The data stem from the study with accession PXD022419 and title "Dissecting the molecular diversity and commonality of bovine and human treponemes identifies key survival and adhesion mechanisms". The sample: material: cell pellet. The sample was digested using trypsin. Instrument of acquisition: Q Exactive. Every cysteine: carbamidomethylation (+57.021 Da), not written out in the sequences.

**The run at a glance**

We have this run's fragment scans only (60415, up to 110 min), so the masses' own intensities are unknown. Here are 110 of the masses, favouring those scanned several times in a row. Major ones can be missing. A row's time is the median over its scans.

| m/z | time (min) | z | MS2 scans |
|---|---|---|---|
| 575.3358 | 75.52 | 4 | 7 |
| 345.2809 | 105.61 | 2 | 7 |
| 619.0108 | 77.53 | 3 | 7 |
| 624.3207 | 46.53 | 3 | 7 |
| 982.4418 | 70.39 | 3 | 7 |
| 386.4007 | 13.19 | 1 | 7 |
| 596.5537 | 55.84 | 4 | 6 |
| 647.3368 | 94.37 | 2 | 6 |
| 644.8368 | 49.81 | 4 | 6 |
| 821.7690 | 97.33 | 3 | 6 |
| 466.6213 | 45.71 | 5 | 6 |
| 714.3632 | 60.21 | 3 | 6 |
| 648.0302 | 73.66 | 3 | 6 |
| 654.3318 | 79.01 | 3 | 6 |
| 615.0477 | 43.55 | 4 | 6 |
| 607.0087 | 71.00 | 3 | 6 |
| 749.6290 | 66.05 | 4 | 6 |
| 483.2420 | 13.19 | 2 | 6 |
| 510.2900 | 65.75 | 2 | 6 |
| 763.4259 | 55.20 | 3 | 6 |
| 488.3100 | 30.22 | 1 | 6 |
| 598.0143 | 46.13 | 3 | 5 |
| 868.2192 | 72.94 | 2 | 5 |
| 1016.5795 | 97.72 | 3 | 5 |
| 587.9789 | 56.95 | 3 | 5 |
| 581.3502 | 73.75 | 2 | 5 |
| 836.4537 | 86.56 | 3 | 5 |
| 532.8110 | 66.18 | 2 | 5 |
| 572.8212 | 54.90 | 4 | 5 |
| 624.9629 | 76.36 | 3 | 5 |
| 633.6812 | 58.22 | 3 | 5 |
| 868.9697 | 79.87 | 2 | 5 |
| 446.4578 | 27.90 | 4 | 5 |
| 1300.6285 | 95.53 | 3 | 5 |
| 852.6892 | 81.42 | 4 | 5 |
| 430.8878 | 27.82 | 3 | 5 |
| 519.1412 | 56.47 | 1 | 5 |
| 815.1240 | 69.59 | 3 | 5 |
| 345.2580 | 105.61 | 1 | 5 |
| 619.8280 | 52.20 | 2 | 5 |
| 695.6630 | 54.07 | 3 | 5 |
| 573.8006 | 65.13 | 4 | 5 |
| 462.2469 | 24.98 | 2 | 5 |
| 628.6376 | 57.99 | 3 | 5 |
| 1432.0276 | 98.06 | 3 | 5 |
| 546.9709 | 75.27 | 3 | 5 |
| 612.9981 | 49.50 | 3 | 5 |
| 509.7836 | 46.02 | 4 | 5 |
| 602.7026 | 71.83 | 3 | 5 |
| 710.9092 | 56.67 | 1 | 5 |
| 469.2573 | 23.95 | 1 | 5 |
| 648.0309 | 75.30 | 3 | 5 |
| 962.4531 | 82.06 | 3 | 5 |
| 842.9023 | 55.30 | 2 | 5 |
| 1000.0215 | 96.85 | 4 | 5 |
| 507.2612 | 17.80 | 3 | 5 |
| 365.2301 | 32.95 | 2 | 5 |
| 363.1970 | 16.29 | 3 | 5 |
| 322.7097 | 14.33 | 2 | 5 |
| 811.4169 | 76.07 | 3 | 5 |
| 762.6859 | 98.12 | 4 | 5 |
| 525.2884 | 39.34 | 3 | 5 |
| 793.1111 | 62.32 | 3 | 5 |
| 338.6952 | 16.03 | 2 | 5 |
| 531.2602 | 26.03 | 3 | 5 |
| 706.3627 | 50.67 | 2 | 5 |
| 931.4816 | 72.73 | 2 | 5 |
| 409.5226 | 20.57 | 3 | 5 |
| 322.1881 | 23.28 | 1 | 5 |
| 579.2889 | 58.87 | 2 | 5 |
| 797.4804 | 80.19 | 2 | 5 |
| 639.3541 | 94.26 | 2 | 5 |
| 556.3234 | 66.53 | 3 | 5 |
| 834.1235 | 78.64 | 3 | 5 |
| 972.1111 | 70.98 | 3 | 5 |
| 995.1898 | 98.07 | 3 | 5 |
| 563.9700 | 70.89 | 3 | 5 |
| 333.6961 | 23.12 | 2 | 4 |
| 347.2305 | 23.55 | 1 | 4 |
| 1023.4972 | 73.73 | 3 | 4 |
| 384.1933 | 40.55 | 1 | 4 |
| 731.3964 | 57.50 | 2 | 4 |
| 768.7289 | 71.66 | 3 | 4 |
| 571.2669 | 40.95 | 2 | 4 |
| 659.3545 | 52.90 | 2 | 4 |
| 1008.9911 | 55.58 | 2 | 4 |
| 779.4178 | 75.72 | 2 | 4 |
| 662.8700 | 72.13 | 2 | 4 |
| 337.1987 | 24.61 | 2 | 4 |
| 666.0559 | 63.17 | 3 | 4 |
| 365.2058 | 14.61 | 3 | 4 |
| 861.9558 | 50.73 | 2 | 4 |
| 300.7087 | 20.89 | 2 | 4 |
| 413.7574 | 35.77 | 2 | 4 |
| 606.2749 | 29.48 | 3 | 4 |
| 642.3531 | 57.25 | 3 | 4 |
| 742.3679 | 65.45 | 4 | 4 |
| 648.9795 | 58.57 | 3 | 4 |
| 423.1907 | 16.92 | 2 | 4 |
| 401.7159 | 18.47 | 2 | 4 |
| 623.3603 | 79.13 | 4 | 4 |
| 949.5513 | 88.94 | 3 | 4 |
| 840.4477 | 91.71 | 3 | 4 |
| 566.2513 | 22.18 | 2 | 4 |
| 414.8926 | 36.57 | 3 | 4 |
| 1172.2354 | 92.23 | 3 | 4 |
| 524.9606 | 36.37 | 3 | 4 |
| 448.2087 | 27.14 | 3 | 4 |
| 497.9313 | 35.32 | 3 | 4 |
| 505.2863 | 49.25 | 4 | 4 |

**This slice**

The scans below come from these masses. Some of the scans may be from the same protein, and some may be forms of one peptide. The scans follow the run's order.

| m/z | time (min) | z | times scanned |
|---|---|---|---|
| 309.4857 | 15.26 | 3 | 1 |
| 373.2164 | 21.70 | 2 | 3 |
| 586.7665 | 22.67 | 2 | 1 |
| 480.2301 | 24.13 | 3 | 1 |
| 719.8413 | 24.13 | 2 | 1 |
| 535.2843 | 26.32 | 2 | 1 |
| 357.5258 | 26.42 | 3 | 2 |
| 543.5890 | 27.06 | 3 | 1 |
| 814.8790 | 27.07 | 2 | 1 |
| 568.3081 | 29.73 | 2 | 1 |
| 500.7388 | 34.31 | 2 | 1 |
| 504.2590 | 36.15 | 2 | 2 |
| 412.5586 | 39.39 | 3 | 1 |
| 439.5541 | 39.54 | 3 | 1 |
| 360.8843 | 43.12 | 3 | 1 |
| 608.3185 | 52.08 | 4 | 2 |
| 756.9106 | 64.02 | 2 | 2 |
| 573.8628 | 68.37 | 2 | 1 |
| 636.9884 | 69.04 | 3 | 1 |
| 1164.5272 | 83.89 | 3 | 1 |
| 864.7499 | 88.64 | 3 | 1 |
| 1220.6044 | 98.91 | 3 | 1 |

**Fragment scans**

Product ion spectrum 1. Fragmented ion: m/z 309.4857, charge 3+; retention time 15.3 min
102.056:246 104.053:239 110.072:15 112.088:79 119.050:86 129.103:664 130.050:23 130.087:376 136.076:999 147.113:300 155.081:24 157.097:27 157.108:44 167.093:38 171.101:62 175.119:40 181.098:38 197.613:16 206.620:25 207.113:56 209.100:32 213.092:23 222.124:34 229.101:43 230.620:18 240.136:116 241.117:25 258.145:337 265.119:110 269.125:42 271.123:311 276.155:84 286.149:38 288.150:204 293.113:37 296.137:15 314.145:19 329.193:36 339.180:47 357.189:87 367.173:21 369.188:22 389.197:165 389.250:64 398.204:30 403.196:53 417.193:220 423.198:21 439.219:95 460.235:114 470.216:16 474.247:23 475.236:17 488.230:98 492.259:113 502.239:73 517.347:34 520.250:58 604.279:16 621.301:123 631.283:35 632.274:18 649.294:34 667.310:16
Candidate: MREAYEK (prob. 99%)
From: Gfo/Idh/MocA family oxidoreductase (FUT82_08630, A0A0B7GSE8, Treponema phagedenis)
Fragment ions: 102.056 = imm E | 104.053 = imm M | 112.088 = imm R-NH3 | 129.103 = y1-H2O | 130.087 = y1-NH3 | 136.076 = imm Y | 147.113 = y1 | 209.100 = b3++ | 258.145 = y2-H2O | 265.119 = int YE-CO | 271.123 = b2-NH3 | 276.155 = y2 | 286.149 = int RE | 288.150 = b2 | 293.113 = int YE | 339.180 = int REA-H2O | 357.189 = int REA | 389.197 = a3 | 398.204 = y6++ | 417.193 = b3 | 439.219 = y3 | 460.235 = a4 | 470.216 = b4-H2O | 488.230 = b4 | 520.250 = int REAY

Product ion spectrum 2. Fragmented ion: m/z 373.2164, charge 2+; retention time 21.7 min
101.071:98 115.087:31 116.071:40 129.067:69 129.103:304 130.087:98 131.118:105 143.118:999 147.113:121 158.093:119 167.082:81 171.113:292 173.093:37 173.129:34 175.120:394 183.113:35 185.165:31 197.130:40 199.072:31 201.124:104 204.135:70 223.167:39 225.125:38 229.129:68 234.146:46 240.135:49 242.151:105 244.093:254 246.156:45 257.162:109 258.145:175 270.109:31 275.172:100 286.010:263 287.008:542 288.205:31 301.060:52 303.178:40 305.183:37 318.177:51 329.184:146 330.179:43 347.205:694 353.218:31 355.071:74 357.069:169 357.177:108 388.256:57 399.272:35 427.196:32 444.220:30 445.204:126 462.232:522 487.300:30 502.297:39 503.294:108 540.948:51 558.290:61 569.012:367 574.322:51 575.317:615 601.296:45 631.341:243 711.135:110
Candidate: IGADIQK at M+1 (prob. 90%)
From: Small ribosomal subunit protein uS3 (rpsC, A0A0B7H212, Treponema phagedenis)
Fragment ions: 101.071 = imm Q | 129.103 = y1-H2O | 130.087 = y1-NH3 | 143.118 = a2 | 147.113 = y1 | 171.113 = b2 | 242.151 = b3 | 244.093 = int GAD | 257.162 = y2-H2O | 258.145 = y2-NH3 | 275.172 = y2 | 329.184 = a4 | 357.177 = b4 | 388.256 = y3 | 574.322 = y5 | 631.341 = y6

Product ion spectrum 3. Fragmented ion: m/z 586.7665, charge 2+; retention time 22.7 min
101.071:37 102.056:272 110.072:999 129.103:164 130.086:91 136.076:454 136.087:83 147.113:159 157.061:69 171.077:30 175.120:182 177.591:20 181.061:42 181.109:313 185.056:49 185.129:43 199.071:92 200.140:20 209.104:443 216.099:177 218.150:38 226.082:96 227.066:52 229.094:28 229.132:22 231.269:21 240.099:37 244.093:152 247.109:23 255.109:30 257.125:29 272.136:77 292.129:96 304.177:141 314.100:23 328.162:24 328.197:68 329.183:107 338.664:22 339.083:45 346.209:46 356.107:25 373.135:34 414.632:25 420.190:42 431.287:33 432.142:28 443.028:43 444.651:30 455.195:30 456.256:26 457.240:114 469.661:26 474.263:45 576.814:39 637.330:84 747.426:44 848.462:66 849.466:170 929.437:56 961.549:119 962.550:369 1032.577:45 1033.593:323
Candidate: NEEYYQQAK (prob. 99%)
From: Gfo/Idh/MocA family oxidoreductase (FUT82_08630, A0A0B7GSE8, Treponema phagedenis)
Fragment ions: 101.071 = imm Q | 102.056 = imm E | 129.103 = y1-H2O | 130.086 = y1-NH3 | 136.076 = imm Y | 147.113 = y1 | 200.140 = y2-H2O | 216.099 = a2 | 218.150 = y2 | 226.082 = b2-H2O | 227.066 = b2-NH3 | 244.093 = b2 | 328.162 = int QQA | 328.197 = y3-H2O | 329.183 = y3-NH3 | 346.209 = y3 | 356.107 = b3-NH3 | 373.135 = b3 | 420.190 = int YQQ | 455.195 = int YYQ | 456.256 = y4-H2O | 457.240 = y4-NH3 | 474.263 = y4 | 637.330 = y5 | 929.437 = y7

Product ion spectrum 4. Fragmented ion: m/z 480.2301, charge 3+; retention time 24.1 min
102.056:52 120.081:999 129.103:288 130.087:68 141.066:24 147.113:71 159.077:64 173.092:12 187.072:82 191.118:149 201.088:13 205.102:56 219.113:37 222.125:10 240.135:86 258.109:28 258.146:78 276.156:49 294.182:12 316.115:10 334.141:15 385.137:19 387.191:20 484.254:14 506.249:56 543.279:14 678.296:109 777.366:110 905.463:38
Candidate: FADAEKVGDTEEK (prob. 99%)
From: Gfo/Idh/MocA family oxidoreductase (FUT82_08630, A0A0B7GSE8, Treponema phagedenis)
Fragment ions: 102.056 = imm E | 120.081 = imm F | 129.103 = y1-H2O | 130.087 = y1-NH3 | 147.113 = y1 | 159.077 = int AD-CO | 173.092 = int AE-CO | 187.072 = int AD | 191.118 = a2 | 201.088 = int AE | 219.113 = b2 | 258.109 = int ADA | 258.146 = y2-H2O | 276.156 = y2 | 316.115 = int DAE | 334.141 = b3 | 387.191 = y3-H2O | 506.249 = y4 | 678.296 = y6 | 777.366 = y7 | 905.463 = y8

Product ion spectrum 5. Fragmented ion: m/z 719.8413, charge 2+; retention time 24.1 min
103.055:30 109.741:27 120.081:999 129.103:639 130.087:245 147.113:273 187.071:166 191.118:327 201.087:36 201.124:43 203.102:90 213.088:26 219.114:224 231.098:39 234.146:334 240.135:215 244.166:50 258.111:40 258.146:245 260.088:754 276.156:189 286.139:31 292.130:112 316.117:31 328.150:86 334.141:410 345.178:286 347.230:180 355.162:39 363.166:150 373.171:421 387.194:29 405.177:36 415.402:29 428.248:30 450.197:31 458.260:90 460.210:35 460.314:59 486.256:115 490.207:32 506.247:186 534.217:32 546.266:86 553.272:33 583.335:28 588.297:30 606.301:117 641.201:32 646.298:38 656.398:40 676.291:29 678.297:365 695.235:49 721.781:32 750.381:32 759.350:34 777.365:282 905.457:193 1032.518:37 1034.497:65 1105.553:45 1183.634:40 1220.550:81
Same neutral mass as scan 4, at another charge and at about the same time. Recurring here: that scan's b2, b3, y1, y2, y4, y6, y7 and y8.
Candidate: FADAEKVGDTEEK (prob. 99%)
From: Gfo/Idh/MocA family oxidoreductase (FUT82_08630, A0A0B7GSE8, Treponema phagedenis)
Fragment ions: 120.081 = imm F | 129.103 = y1-H2O | 130.087 = y1-NH3 | 147.113 = y1 | 187.071 = int AD | 191.118 = a2 | 201.087 = int AE | 203.102 = int TE-CO | 213.088 = int TE-H2O | 219.114 = b2 | 231.098 = int TE | 258.111 = int ADA | 258.146 = y2-H2O | 276.156 = y2 | 316.117 = int DAE | 334.141 = b3 | 373.171 = int VGDT | 387.194 = y3-H2O | 405.177 = b4 | 428.248 = int AEKV | 506.247 = y4 | 534.217 = b5 | 553.272 = y10++ | 646.298 = y12++ | 678.297 = y6 | 759.350 = y7-H2O | 777.365 = y7 | 905.457 = y8 | 1034.497 = b10 | 1105.553 = y10 | 1220.550 = y11

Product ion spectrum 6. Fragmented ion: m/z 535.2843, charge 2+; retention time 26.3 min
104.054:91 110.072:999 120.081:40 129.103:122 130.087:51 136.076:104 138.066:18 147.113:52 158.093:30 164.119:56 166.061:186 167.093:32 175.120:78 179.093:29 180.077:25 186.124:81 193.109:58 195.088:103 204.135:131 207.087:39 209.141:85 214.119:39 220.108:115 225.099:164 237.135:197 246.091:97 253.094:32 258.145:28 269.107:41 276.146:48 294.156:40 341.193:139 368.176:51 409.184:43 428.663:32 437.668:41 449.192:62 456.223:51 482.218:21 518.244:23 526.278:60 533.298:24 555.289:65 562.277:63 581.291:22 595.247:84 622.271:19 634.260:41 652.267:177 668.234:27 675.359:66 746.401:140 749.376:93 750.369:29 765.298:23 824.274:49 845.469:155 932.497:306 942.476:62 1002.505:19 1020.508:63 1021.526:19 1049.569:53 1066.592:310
Candidate: HSVALIGCGR (prob. 99%)
From: Gfo/Idh/MocA family oxidoreductase (FUT82_08630, A0A0B7GSE8, Treponema phagedenis)
Fragment ions: 110.072 = imm H | 158.093 = y1-NH3 | 175.120 = y1 | 207.087 = b2-H2O | 225.099 = b2 | 258.145 = int SVA | 449.192 = y4 | 526.278 = precursor-H2O++ | 562.277 = y5 | 675.359 = y6 | 746.401 = y7 | 845.469 = y8 | 932.497 = y9

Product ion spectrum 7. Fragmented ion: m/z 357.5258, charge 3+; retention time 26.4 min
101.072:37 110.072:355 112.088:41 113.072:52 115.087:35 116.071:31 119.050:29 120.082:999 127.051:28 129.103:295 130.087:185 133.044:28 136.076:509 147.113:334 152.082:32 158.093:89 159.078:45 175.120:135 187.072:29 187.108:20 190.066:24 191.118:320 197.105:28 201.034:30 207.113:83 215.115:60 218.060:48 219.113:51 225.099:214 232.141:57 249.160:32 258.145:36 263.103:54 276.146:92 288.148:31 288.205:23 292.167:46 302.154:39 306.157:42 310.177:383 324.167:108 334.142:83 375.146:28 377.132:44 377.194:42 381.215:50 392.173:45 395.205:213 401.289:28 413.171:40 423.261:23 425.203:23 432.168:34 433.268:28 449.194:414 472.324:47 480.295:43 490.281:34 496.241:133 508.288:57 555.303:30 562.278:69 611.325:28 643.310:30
Candidate: HSVALIGCGR at M+1 (prob. 99%)
From: Gfo/Idh/MocA family oxidoreductase (FUT82_08630, A0A0B7GSE8, Treponema phagedenis)
Fragment ions: 110.072 = imm H | 112.088 = imm R-NH3 | 133.044 = imm C(cam) | 158.093 = y1-NH3 | 175.120 = y1 | 197.105 = a2 | 215.115 = y2-NH3 | 225.099 = b2 | 232.141 = y2 | 258.145 = int SVA | 306.157 = b3-H2O | 324.167 = b3 | 375.146 = y3-NH3 | 377.194 = b4-H2O | 392.173 = y3 | 395.205 = b4 | 432.168 = y4-NH3 | 449.194 = y4 | 480.295 = a5 | 490.281 = b5-H2O | 508.288 = b5 | 562.278 = y5

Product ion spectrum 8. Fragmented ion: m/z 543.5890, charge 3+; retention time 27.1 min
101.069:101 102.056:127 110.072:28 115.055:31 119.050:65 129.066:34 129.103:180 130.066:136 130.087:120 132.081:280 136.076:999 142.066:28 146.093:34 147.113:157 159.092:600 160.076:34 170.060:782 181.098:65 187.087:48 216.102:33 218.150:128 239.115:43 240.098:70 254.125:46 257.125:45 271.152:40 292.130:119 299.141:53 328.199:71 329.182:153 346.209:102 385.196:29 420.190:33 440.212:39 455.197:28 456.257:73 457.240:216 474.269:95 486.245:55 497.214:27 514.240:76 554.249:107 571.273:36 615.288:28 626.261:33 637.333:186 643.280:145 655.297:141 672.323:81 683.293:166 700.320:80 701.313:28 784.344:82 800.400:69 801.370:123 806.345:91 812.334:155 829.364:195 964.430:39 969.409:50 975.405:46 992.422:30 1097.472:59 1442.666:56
Relative to scan 3, this peptide measures about 456.23 Da heavier. Recurring here: scan 3's y1, y2, y3, y4 and y5. Shifted by that mass: that scan's b2 to 700.320 (b5 here), b3 to 829.364 (b6 here).
Candidate: WNRNEEYYQQAK (prob. 99%)
From: Gfo/Idh/MocA family oxidoreductase (FUT82_08630, A0A0B7GSE8, Treponema phagedenis)
Fragment ions: 102.056 = imm E | 129.103 = y1-H2O | 130.087 = y1-NH3 | 136.076 = imm Y | 147.113 = y1 | 159.092 = imm W | 218.150 = y2 | 257.125 = int QQ | 271.152 = int NR | 292.130 = int YQ | 328.199 = y3-H2O | 329.182 = y3-NH3 | 346.209 = y3 | 385.196 = int NRN | 420.190 = int YQQ | 440.212 = b3-NH3 | 455.197 = int YYQ | 456.257 = y4-H2O | 457.240 = y4-NH3 | 474.269 = y4 | 514.240 = int NRNE | 554.249 = b4-NH3 | 571.273 = b4 | 637.333 = y5 | 672.323 = a5 | 683.293 = b5-NH3 | 700.320 = b5 | 800.400 = y6 | 801.370 = a6 | 812.334 = b6-NH3 | 829.364 = b6 | 964.430 = a7 | 975.405 = b7-NH3 | 992.422 = b7 | 1442.666 = y11

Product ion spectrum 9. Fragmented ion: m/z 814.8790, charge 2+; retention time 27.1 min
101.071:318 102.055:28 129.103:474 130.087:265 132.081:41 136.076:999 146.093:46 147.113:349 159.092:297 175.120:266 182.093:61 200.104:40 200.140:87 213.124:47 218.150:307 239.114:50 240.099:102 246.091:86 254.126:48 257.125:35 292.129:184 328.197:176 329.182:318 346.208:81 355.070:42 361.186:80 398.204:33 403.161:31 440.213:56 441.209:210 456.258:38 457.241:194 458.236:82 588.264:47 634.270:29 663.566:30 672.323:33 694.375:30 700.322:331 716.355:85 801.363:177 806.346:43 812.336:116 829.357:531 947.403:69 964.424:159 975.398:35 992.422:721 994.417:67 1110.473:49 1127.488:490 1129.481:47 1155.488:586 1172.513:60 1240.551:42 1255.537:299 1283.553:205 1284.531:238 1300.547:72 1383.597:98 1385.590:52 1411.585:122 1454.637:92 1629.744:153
The same neutral mass as scan 8, in a different charge state and at about the same time. Recurring here: scan 8's b5, b6, b7, y1, y2 and y3.
Candidate: WNRNEEYYQQAK (prob. 99%)
From: Gfo/Idh/MocA family oxidoreductase (FUT82_08630, A0A0B7GSE8, Treponema phagedenis)
Fragment ions: 101.071 = imm Q | 102.055 = imm E | 129.103 = y1-H2O | 130.087 = y1-NH3 | 136.076 = imm Y | 147.113 = y1 | 159.092 = imm W | 200.104 = int QA | 200.140 = y2-H2O | 218.150 = y2 | 257.125 = int QQ | 292.129 = int YQ | 328.197 = y3-H2O | 329.182 = y3-NH3 | 346.208 = y3 | 456.258 = y4-H2O | 457.241 = y4-NH3 | 672.323 = a5 | 700.322 = b5 | 801.363 = a6 | 812.336 = b6-NH3 | 829.357 = b6 | 964.424 = a7 | 975.398 = b7-NH3 | 992.422 = b7 | 1127.488 = a8 | 1155.488 = b8 | 1172.513 = y9 | 1283.553 = b9 | 1411.585 = b10

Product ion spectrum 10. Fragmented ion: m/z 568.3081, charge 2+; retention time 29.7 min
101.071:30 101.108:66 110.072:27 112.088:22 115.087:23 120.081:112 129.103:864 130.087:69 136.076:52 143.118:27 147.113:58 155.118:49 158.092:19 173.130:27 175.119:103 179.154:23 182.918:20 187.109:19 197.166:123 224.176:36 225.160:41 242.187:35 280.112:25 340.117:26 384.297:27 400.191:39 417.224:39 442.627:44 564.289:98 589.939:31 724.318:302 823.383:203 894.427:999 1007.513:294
Candidate: KLAVCFQNR (prob. 99%)
From: Gfo/Idh/MocA family oxidoreductase (FUT82_08630, A0A0B7GSE8, Treponema phagedenis)
Fragment ions: 101.071 = imm Q | 101.108 = a1 | 112.088 = imm R-NH3 | 120.081 = imm F | 158.092 = y1-NH3 | 175.119 = y1 | 224.176 = b2-H2O | 225.160 = b2-NH3 | 242.187 = b2 | 400.191 = y3-NH3 | 417.224 = y3 | 564.289 = y4 | 724.318 = y5 | 823.383 = y6 | 894.427 = y7 | 1007.513 = y8

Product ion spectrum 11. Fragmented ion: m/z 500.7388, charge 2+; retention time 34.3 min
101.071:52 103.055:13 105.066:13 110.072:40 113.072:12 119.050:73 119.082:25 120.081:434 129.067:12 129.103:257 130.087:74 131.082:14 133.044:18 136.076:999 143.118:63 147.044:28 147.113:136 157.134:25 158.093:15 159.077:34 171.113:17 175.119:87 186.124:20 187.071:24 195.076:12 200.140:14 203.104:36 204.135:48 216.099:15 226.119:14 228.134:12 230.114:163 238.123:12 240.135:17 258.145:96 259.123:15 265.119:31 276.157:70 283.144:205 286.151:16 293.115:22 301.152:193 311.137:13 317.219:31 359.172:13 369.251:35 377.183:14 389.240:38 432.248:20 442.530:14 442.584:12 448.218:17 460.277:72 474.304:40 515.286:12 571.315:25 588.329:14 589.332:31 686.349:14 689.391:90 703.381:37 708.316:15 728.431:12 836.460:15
Candidate: unassigned

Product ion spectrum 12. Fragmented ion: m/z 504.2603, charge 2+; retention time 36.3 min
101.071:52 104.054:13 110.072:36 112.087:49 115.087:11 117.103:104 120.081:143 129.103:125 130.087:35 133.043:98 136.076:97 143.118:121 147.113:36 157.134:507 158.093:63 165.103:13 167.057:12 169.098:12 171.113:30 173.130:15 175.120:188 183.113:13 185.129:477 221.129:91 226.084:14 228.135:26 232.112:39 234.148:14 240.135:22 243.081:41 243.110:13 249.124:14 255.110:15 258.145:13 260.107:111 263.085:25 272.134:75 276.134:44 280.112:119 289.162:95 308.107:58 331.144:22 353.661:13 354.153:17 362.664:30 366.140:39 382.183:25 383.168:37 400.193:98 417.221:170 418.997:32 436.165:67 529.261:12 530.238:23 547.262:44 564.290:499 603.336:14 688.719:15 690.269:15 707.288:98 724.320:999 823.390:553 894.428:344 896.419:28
Against scan 10, the neutral mass is about 128.10 Da lighter. Shared peaks include that scan's y1, y3, y4, y5, y6 and y7.
Candidate: LAVCFQNR (prob. 99%)
From: Gfo/Idh/MocA family oxidoreductase (FUT82_08630, A0A0B7GSE8, Treponema phagedenis)
Fragment ions: 101.071 = imm Q | 112.087 = imm R-NH3 | 120.081 = imm F | 133.043 = imm C(cam) | 143.118 = int AV-CO | 157.134 = a2 | 158.093 = y1-NH3 | 171.113 = int AV | 175.120 = y1 | 185.129 = b2 | 232.112 = int VC-CO | 243.110 = int QN | 260.107 = int VC | 272.134 = y2-NH3 | 276.134 = int FQ | 280.112 = int CF-CO | 289.162 = y2 | 308.107 = int CF | 331.144 = int AVC | 354.153 = y5-NH3++ | 362.664 = y5++ | 400.193 = y3-NH3 | 417.221 = y3 | 436.165 = int CFQ | 547.262 = y4-NH3 | 564.290 = y4 | 707.288 = y5-NH3 | 724.320 = y5 | 823.390 = y6 | 894.428 = y7

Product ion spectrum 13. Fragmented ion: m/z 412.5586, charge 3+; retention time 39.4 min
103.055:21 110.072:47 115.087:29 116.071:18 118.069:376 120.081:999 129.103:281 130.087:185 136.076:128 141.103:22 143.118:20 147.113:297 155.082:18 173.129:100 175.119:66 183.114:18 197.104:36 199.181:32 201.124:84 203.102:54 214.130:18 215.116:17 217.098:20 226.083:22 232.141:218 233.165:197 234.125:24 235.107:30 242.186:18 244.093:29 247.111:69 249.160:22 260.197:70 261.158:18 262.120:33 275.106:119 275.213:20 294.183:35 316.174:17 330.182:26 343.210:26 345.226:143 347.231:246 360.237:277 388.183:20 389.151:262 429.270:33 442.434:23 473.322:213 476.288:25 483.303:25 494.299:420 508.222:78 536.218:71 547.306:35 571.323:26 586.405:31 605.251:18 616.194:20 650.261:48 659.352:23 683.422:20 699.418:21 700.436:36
Candidate: none found

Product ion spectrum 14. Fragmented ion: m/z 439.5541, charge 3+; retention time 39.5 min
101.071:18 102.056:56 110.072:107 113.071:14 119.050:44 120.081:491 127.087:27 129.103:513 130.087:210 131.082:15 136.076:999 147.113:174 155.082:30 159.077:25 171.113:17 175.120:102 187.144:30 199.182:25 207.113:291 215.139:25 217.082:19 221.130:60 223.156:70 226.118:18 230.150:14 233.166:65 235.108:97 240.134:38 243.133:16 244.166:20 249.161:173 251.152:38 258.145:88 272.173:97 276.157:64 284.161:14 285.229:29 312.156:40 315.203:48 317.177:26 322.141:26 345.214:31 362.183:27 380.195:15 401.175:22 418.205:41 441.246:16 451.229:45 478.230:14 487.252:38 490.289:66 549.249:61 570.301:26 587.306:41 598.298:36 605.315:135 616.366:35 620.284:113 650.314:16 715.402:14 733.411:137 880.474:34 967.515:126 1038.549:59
Candidate: HIEAFVAMQDR (prob. 99%)
From: Gfo/Idh/MocA family oxidoreductase (FUT82_08630, A0A0B7GSE8, Treponema phagedenis)
Fragment ions: 101.071 = imm Q | 102.056 = imm E | 110.072 = imm H | 120.081 = imm F | 175.120 = y1 | 223.156 = a2 | 226.118 = b4++ | 251.152 = b2 | 362.183 = b3-H2O | 380.195 = b3 | 401.175 = y3-NH3 | 418.205 = y3 | 451.229 = b4 | 549.249 = y4 | 598.298 = b5 | 620.284 = y5
Probably mixed in: LYASFKDTLEK [z=3] - 147.113 = y1 | 276.157 = y2 | 490.289 = y4 | 605.315 = y5 | 733.411 = y6 | 967.515 = y8 | 1038.549 = y9

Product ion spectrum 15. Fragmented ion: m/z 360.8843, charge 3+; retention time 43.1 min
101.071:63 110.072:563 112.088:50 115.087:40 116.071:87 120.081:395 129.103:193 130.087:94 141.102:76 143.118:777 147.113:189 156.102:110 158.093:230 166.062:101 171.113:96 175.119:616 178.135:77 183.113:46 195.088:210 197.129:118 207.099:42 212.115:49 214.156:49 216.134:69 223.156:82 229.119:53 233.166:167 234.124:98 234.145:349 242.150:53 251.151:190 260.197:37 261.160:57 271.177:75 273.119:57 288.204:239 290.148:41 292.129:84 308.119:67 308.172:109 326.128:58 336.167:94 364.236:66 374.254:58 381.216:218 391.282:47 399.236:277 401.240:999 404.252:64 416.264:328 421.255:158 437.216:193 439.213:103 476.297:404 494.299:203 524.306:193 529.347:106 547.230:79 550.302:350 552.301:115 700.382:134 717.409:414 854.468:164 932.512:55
Candidate: ILHGMIQIR (prob. 99%)
From: Gfo/Idh/MocA family oxidoreductase (FUT82_08630, A0A0B7GSE8, Treponema phagedenis)
Fragment ions: 101.071 = imm Q | 110.072 = imm H | 112.088 = imm R-NH3 | 158.093 = y1-NH3 | 175.119 = y1 | 271.177 = y2-NH3 | 288.204 = y2 | 308.172 = int LHG | 326.128 = int HGM | 364.236 = b3 | 399.236 = y3-NH3 | 416.264 = y3 | 421.255 = b4 | 439.213 = int LHGM | 524.306 = a5 | 529.347 = y4 | 552.301 = b5 | 700.382 = y6-NH3 | 717.409 = y6 | 854.468 = y7

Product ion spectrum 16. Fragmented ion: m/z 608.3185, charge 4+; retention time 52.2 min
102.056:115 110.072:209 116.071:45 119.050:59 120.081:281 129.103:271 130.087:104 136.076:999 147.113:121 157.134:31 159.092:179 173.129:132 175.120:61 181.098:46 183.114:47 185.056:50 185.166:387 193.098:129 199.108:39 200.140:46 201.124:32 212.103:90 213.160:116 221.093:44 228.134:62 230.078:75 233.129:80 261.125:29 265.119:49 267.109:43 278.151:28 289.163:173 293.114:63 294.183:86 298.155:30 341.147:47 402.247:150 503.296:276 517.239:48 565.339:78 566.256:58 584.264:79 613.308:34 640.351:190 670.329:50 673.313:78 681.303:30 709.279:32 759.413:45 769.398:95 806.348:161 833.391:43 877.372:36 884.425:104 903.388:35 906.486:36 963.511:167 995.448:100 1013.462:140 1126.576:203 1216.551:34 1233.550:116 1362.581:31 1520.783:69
Candidate: VLNPNEKDPPTVYGFGHSALFK (prob. 90%)
From: Gfo/Idh/MocA family oxidoreductase (FUT82_08630, A0A0B7GSE8, Treponema phagedenis)
Fragment ions: 102.056 = imm E | 110.072 = imm H | 120.081 = imm F | 129.103 = y1-H2O | 130.087 = y1-NH3 | 136.076 = imm Y | 147.113 = y1 | 173.129 = int TV-CO | 181.098 = int PT-H2O | 183.114 = int TV-H2O | 185.166 = a2 | 193.098 = int YG-CO | 199.108 = int PT | 200.140 = int LN-CO | 201.124 = int TV | 212.103 = int NP | 213.160 = b2 | 221.093 = int YG | 228.134 = int LN | 294.183 = y2 | 341.147 = int PNE | 565.339 = y5 | 759.413 = y7 | 906.486 = y8 | 963.511 = y9 | 1126.576 = y10 | 1520.783 = y14
Probably mixed in: DNWKFDPYEGYEDEHTIGGR [z=4] - 175.120 = y1 | 230.078 = b2 | 289.163 = y3 | 402.247 = y4 | 503.296 = y5 | 640.351 = y6 | 769.398 = y7 | 806.348 = b6 | 884.425 = y8 | 1013.462 = y9 | 1233.550 = y11

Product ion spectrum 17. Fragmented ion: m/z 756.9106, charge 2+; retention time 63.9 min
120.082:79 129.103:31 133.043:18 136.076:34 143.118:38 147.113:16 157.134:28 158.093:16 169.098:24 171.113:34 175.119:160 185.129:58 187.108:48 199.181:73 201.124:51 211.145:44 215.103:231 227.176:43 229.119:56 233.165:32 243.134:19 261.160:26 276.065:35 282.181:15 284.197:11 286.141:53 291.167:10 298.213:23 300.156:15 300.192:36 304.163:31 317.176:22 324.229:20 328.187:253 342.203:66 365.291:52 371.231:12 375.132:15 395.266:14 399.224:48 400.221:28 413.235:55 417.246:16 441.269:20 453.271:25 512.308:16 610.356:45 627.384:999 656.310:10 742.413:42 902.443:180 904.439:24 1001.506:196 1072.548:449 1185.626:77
Candidate: VDLIAVCDPILER (prob. 99%)
From: Gfo/Idh/MocA family oxidoreductase (FUT82_08630, A0A0B7GSE8, Treponema phagedenis)
Fragment ions: 133.043 = imm C(cam) | 143.118 = int AV-CO | 157.134 = int IA-CO | 158.093 = y1-NH3 | 171.113 = int AV | 175.119 = y1 | 185.129 = int IA | 187.108 = a2 | 199.181 = int LI-CO | 201.124 = int DL-CO | 211.145 = int PI | 215.103 = b2 | 227.176 = int LI | 229.119 = int DL | 243.134 = int LE | 276.065 = int CD | 284.197 = int IAV | 298.213 = int LIA | 300.192 = a3 | 304.163 = y2 | 324.229 = int PIL | 328.187 = b3 | 342.203 = int DLI | 375.132 = int VCD | 400.221 = y3-NH3 | 417.246 = y3 | 441.269 = b4 | 453.271 = int PILE | 512.308 = b5 | 610.356 = y5-NH3 | 627.384 = y5 | 742.413 = y6 | 902.443 = y7 | 1001.506 = y8 | 1072.548 = y9 | 1185.626 = y10

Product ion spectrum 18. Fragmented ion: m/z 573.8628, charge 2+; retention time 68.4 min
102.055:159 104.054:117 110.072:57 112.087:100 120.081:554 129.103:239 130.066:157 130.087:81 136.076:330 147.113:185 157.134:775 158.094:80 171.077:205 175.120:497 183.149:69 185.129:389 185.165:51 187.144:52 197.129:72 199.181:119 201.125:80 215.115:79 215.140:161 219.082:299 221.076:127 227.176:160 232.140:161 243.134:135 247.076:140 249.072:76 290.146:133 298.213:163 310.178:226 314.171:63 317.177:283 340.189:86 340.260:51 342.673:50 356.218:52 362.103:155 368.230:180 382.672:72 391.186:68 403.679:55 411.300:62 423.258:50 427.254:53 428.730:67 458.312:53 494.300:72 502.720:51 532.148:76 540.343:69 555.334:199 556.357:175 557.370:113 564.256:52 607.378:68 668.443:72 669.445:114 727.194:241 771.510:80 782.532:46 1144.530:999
Candidate: ALEIILAIYK (prob. 99%)
From: Gfo/Idh/MocA family oxidoreductase (FUT82_08630, A0A0B7GSE8, Treponema phagedenis)
Fragment ions: 102.055 = imm E | 129.103 = y1-H2O | 130.087 = y1-NH3 | 136.076 = imm Y | 147.113 = y1 | 157.134 = a2 | 185.129 = b2 | 298.213 = int ILA | 310.178 = y2 | 314.171 = b3 | 340.260 = int IIL | 356.218 = int LEI | 411.300 = int IILA | 423.258 = y3 | 427.254 = b4 | 494.300 = y4 | 540.343 = b5 | 607.378 = y5

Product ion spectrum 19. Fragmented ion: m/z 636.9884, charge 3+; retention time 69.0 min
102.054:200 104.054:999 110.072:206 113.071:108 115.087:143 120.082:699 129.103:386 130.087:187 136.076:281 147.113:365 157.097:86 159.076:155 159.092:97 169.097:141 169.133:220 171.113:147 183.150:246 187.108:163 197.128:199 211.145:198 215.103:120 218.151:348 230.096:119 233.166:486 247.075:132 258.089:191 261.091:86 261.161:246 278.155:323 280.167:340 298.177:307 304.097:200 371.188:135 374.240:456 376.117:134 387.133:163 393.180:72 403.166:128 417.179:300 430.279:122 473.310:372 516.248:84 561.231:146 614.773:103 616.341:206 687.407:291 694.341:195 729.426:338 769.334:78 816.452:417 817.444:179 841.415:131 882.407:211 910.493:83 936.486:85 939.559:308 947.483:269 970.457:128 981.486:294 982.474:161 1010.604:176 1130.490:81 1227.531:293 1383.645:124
Candidate: TGLPVTLPCEFSTLDMK (prob. 99%)
From: Gfo/Idh/MocA family oxidoreductase (FUT82_08630, A0A0B7GSE8, Treponema phagedenis)
Fragment ions: 102.054 = imm E | 104.054 = imm M | 120.082 = imm F | 129.103 = y1-H2O | 130.087 = y1-NH3 | 147.113 = y1 | 159.076 = b2 | 278.155 = y2 | 280.167 = int PVT-H2O | 298.177 = int PVT | 387.133 = int PCE | 393.180 = y3 | 694.341 = y6 | 841.415 = y7 | 970.457 = y8 | 1130.490 = y9 | 1227.531 = y10
Probably mixed in: LGMDVVLAHPEGYNVMEDVVGVAK [z=4] - 171.113 = b2 | 218.151 = y2 | 374.240 = y4 | 417.179 = b4 | 473.310 = y5 | 516.248 = b5 | 687.407 = y7 | 816.452 = y8 | 947.483 = y9

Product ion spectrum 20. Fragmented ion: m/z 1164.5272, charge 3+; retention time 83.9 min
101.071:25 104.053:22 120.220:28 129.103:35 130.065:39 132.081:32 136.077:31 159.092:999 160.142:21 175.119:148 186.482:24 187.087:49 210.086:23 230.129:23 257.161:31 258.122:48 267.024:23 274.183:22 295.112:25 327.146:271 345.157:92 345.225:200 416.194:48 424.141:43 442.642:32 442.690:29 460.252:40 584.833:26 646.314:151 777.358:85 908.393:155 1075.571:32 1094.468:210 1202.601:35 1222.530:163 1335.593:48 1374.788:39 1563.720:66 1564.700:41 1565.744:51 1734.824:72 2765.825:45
Candidate: GTWAQDGGTLMNQCTHGIDLLQWMMGEDAVR (prob. 90%)
From: Gfo/Idh/MocA family oxidoreductase (FUT82_08630, A0A0B7GSE8, Treponema phagedenis)
Fragment ions: 101.071 = imm Q | 104.053 = imm M | 159.092 = imm W | 175.119 = y1 | 230.129 = int WA-CO | 257.161 = y2-NH3 | 258.122 = int WA | 274.183 = y2 | 327.146 = b3-H2O | 345.157 = b3 | 345.225 = y3 | 416.194 = b4 | 460.252 = y4 | 646.314 = y6 | 777.358 = y7 | 908.393 = y8 | 1094.468 = y9 | 1222.530 = y10 | 1335.593 = y11 | 1563.720 = y13

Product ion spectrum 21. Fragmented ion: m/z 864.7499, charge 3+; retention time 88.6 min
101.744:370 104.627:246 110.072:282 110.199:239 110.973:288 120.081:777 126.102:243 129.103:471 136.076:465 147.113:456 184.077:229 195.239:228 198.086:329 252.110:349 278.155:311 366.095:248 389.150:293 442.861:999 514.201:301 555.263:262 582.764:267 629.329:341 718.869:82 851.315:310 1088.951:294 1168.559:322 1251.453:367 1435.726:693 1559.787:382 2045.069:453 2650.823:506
Candidate: unassigned

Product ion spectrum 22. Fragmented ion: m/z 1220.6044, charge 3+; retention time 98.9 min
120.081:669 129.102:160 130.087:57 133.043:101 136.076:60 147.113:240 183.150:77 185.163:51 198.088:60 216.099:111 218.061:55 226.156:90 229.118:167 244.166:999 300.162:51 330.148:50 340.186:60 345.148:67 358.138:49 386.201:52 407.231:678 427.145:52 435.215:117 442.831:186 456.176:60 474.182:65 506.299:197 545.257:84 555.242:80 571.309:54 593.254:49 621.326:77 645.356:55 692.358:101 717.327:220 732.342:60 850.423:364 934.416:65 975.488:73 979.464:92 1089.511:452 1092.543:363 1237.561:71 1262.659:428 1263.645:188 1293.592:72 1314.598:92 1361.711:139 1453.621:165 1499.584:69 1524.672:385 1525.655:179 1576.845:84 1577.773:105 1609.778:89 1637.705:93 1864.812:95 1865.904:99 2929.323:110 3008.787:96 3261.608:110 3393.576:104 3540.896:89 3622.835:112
Candidate: FMRPIEAEDFGCAIVEFASGAVGIIEGTADVYPK (prob. 99%)
From: Gfo/Idh/MocA family oxidoreductase (FUT82_08630, A0A0B7GSE8, Treponema phagedenis)
Fragment ions: 120.081 = imm F | 129.102 = y1-H2O | 130.087 = y1-NH3 | 133.043 = imm C(cam) | 136.076 = imm Y | 147.113 = y1 | 198.088 = int ASG-H2O | 216.099 = int ASG | 218.061 = int GC | 226.156 = y2-H2O | 229.118 = int VE | 244.166 = y2 | 340.186 = int PIE | 407.231 = y3 | 435.215 = b3 | 506.299 = y4 | 545.257 = b9++ | 621.326 = y5 | 645.356 = b5 | 692.358 = y6 | 850.423 = y8 | 979.464 = y9 | 1089.511 = b9 | 1092.543 = y10 | 1262.659 = y12 | 1293.592 = b11 | 1361.711 = y13 | 1453.621 = b12 | 1524.672 = b13 | 1576.845 = y16 | 1577.773 = b30++

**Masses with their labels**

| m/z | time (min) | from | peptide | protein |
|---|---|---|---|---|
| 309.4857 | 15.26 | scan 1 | MREAYEK | Gfo/Idh/MocA family oxidoreductase (A0A0B7GSE8) |
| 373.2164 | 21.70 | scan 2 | IGADIQK at M+1 | rpsC |
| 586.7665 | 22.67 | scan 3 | NEEYYQQAK | Gfo/Idh/MocA family oxidoreductase (A0A0B7GSE8) |
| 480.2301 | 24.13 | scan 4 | FADAEKVGDTEEK | Gfo/Idh/MocA family oxidoreductase (A0A0B7GSE8) |
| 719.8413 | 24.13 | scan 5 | FADAEKVGDTEEK | Gfo/Idh/MocA family oxidoreductase (A0A0B7GSE8) |
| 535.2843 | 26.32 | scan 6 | HSVALIGCGR | Gfo/Idh/MocA family oxidoreductase (A0A0B7GSE8) |
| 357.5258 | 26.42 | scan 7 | HSVALIGCGR at M+1 | Gfo/Idh/MocA family oxidoreductase (A0A0B7GSE8) |
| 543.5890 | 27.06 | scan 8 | WNRNEEYYQQAK | Gfo/Idh/MocA family oxidoreductase (A0A0B7GSE8) |
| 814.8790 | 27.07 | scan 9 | WNRNEEYYQQAK | Gfo/Idh/MocA family oxidoreductase (A0A0B7GSE8) |
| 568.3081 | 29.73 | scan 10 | KLAVCFQNR | Gfo/Idh/MocA family oxidoreductase (A0A0B7GSE8) |
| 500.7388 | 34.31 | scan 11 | no label | - |
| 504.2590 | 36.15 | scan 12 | LAVCFQNR | Gfo/Idh/MocA family oxidoreductase (A0A0B7GSE8) |
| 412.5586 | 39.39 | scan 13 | no label | - |
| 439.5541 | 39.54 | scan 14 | HIEAFVAMQDR | Gfo/Idh/MocA family oxidoreductase (A0A0B7GSE8) |
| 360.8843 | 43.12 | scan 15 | ILHGMIQIR | Gfo/Idh/MocA family oxidoreductase (A0A0B7GSE8) |
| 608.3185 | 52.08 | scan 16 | VLNPNEKDPPTVYGFGHSALFK | Gfo/Idh/MocA family oxidoreductase (A0A0B7GSE8) |
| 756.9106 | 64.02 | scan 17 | VDLIAVCDPILER | Gfo/Idh/MocA family oxidoreductase (A0A0B7GSE8) |
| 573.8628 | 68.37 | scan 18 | ALEIILAIYK | Gfo/Idh/MocA family oxidoreductase (A0A0B7GSE8) |
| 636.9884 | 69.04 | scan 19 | TGLPVTLPCEFSTLDMK | Gfo/Idh/MocA family oxidoreductase (A0A0B7GSE8) |
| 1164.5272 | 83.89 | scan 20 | GTWAQDGGTLMNQCTHGIDLLQWMMGEDAVR | Gfo/Idh/MocA family oxidoreductase (A0A0B7GSE8) |
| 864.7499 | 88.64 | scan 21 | no label | - |
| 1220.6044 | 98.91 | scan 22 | FMRPIEAEDFGCAIVEFASGAVGIIEGTADVYPK | Gfo/Idh/MocA family oxidoreductase (A0A0B7GSE8) |

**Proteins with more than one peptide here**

- Scans 1, 3, 4, 5, 6, 7, 8, 9, 10, 12, 14, 15, 16, 17, 18, 19, 20 and 22: 15 peptides of Gfo/Idh/MocA family oxidoreductase (FUT82_08630, A0A0B7GSE8, Treponema phagedenis). These scans cover residues 3-12, 17-40, 123-131, 139-145, 151-171, 174-204, 212-245, 275-309, 331-340 and 344-360 of its 363 residues.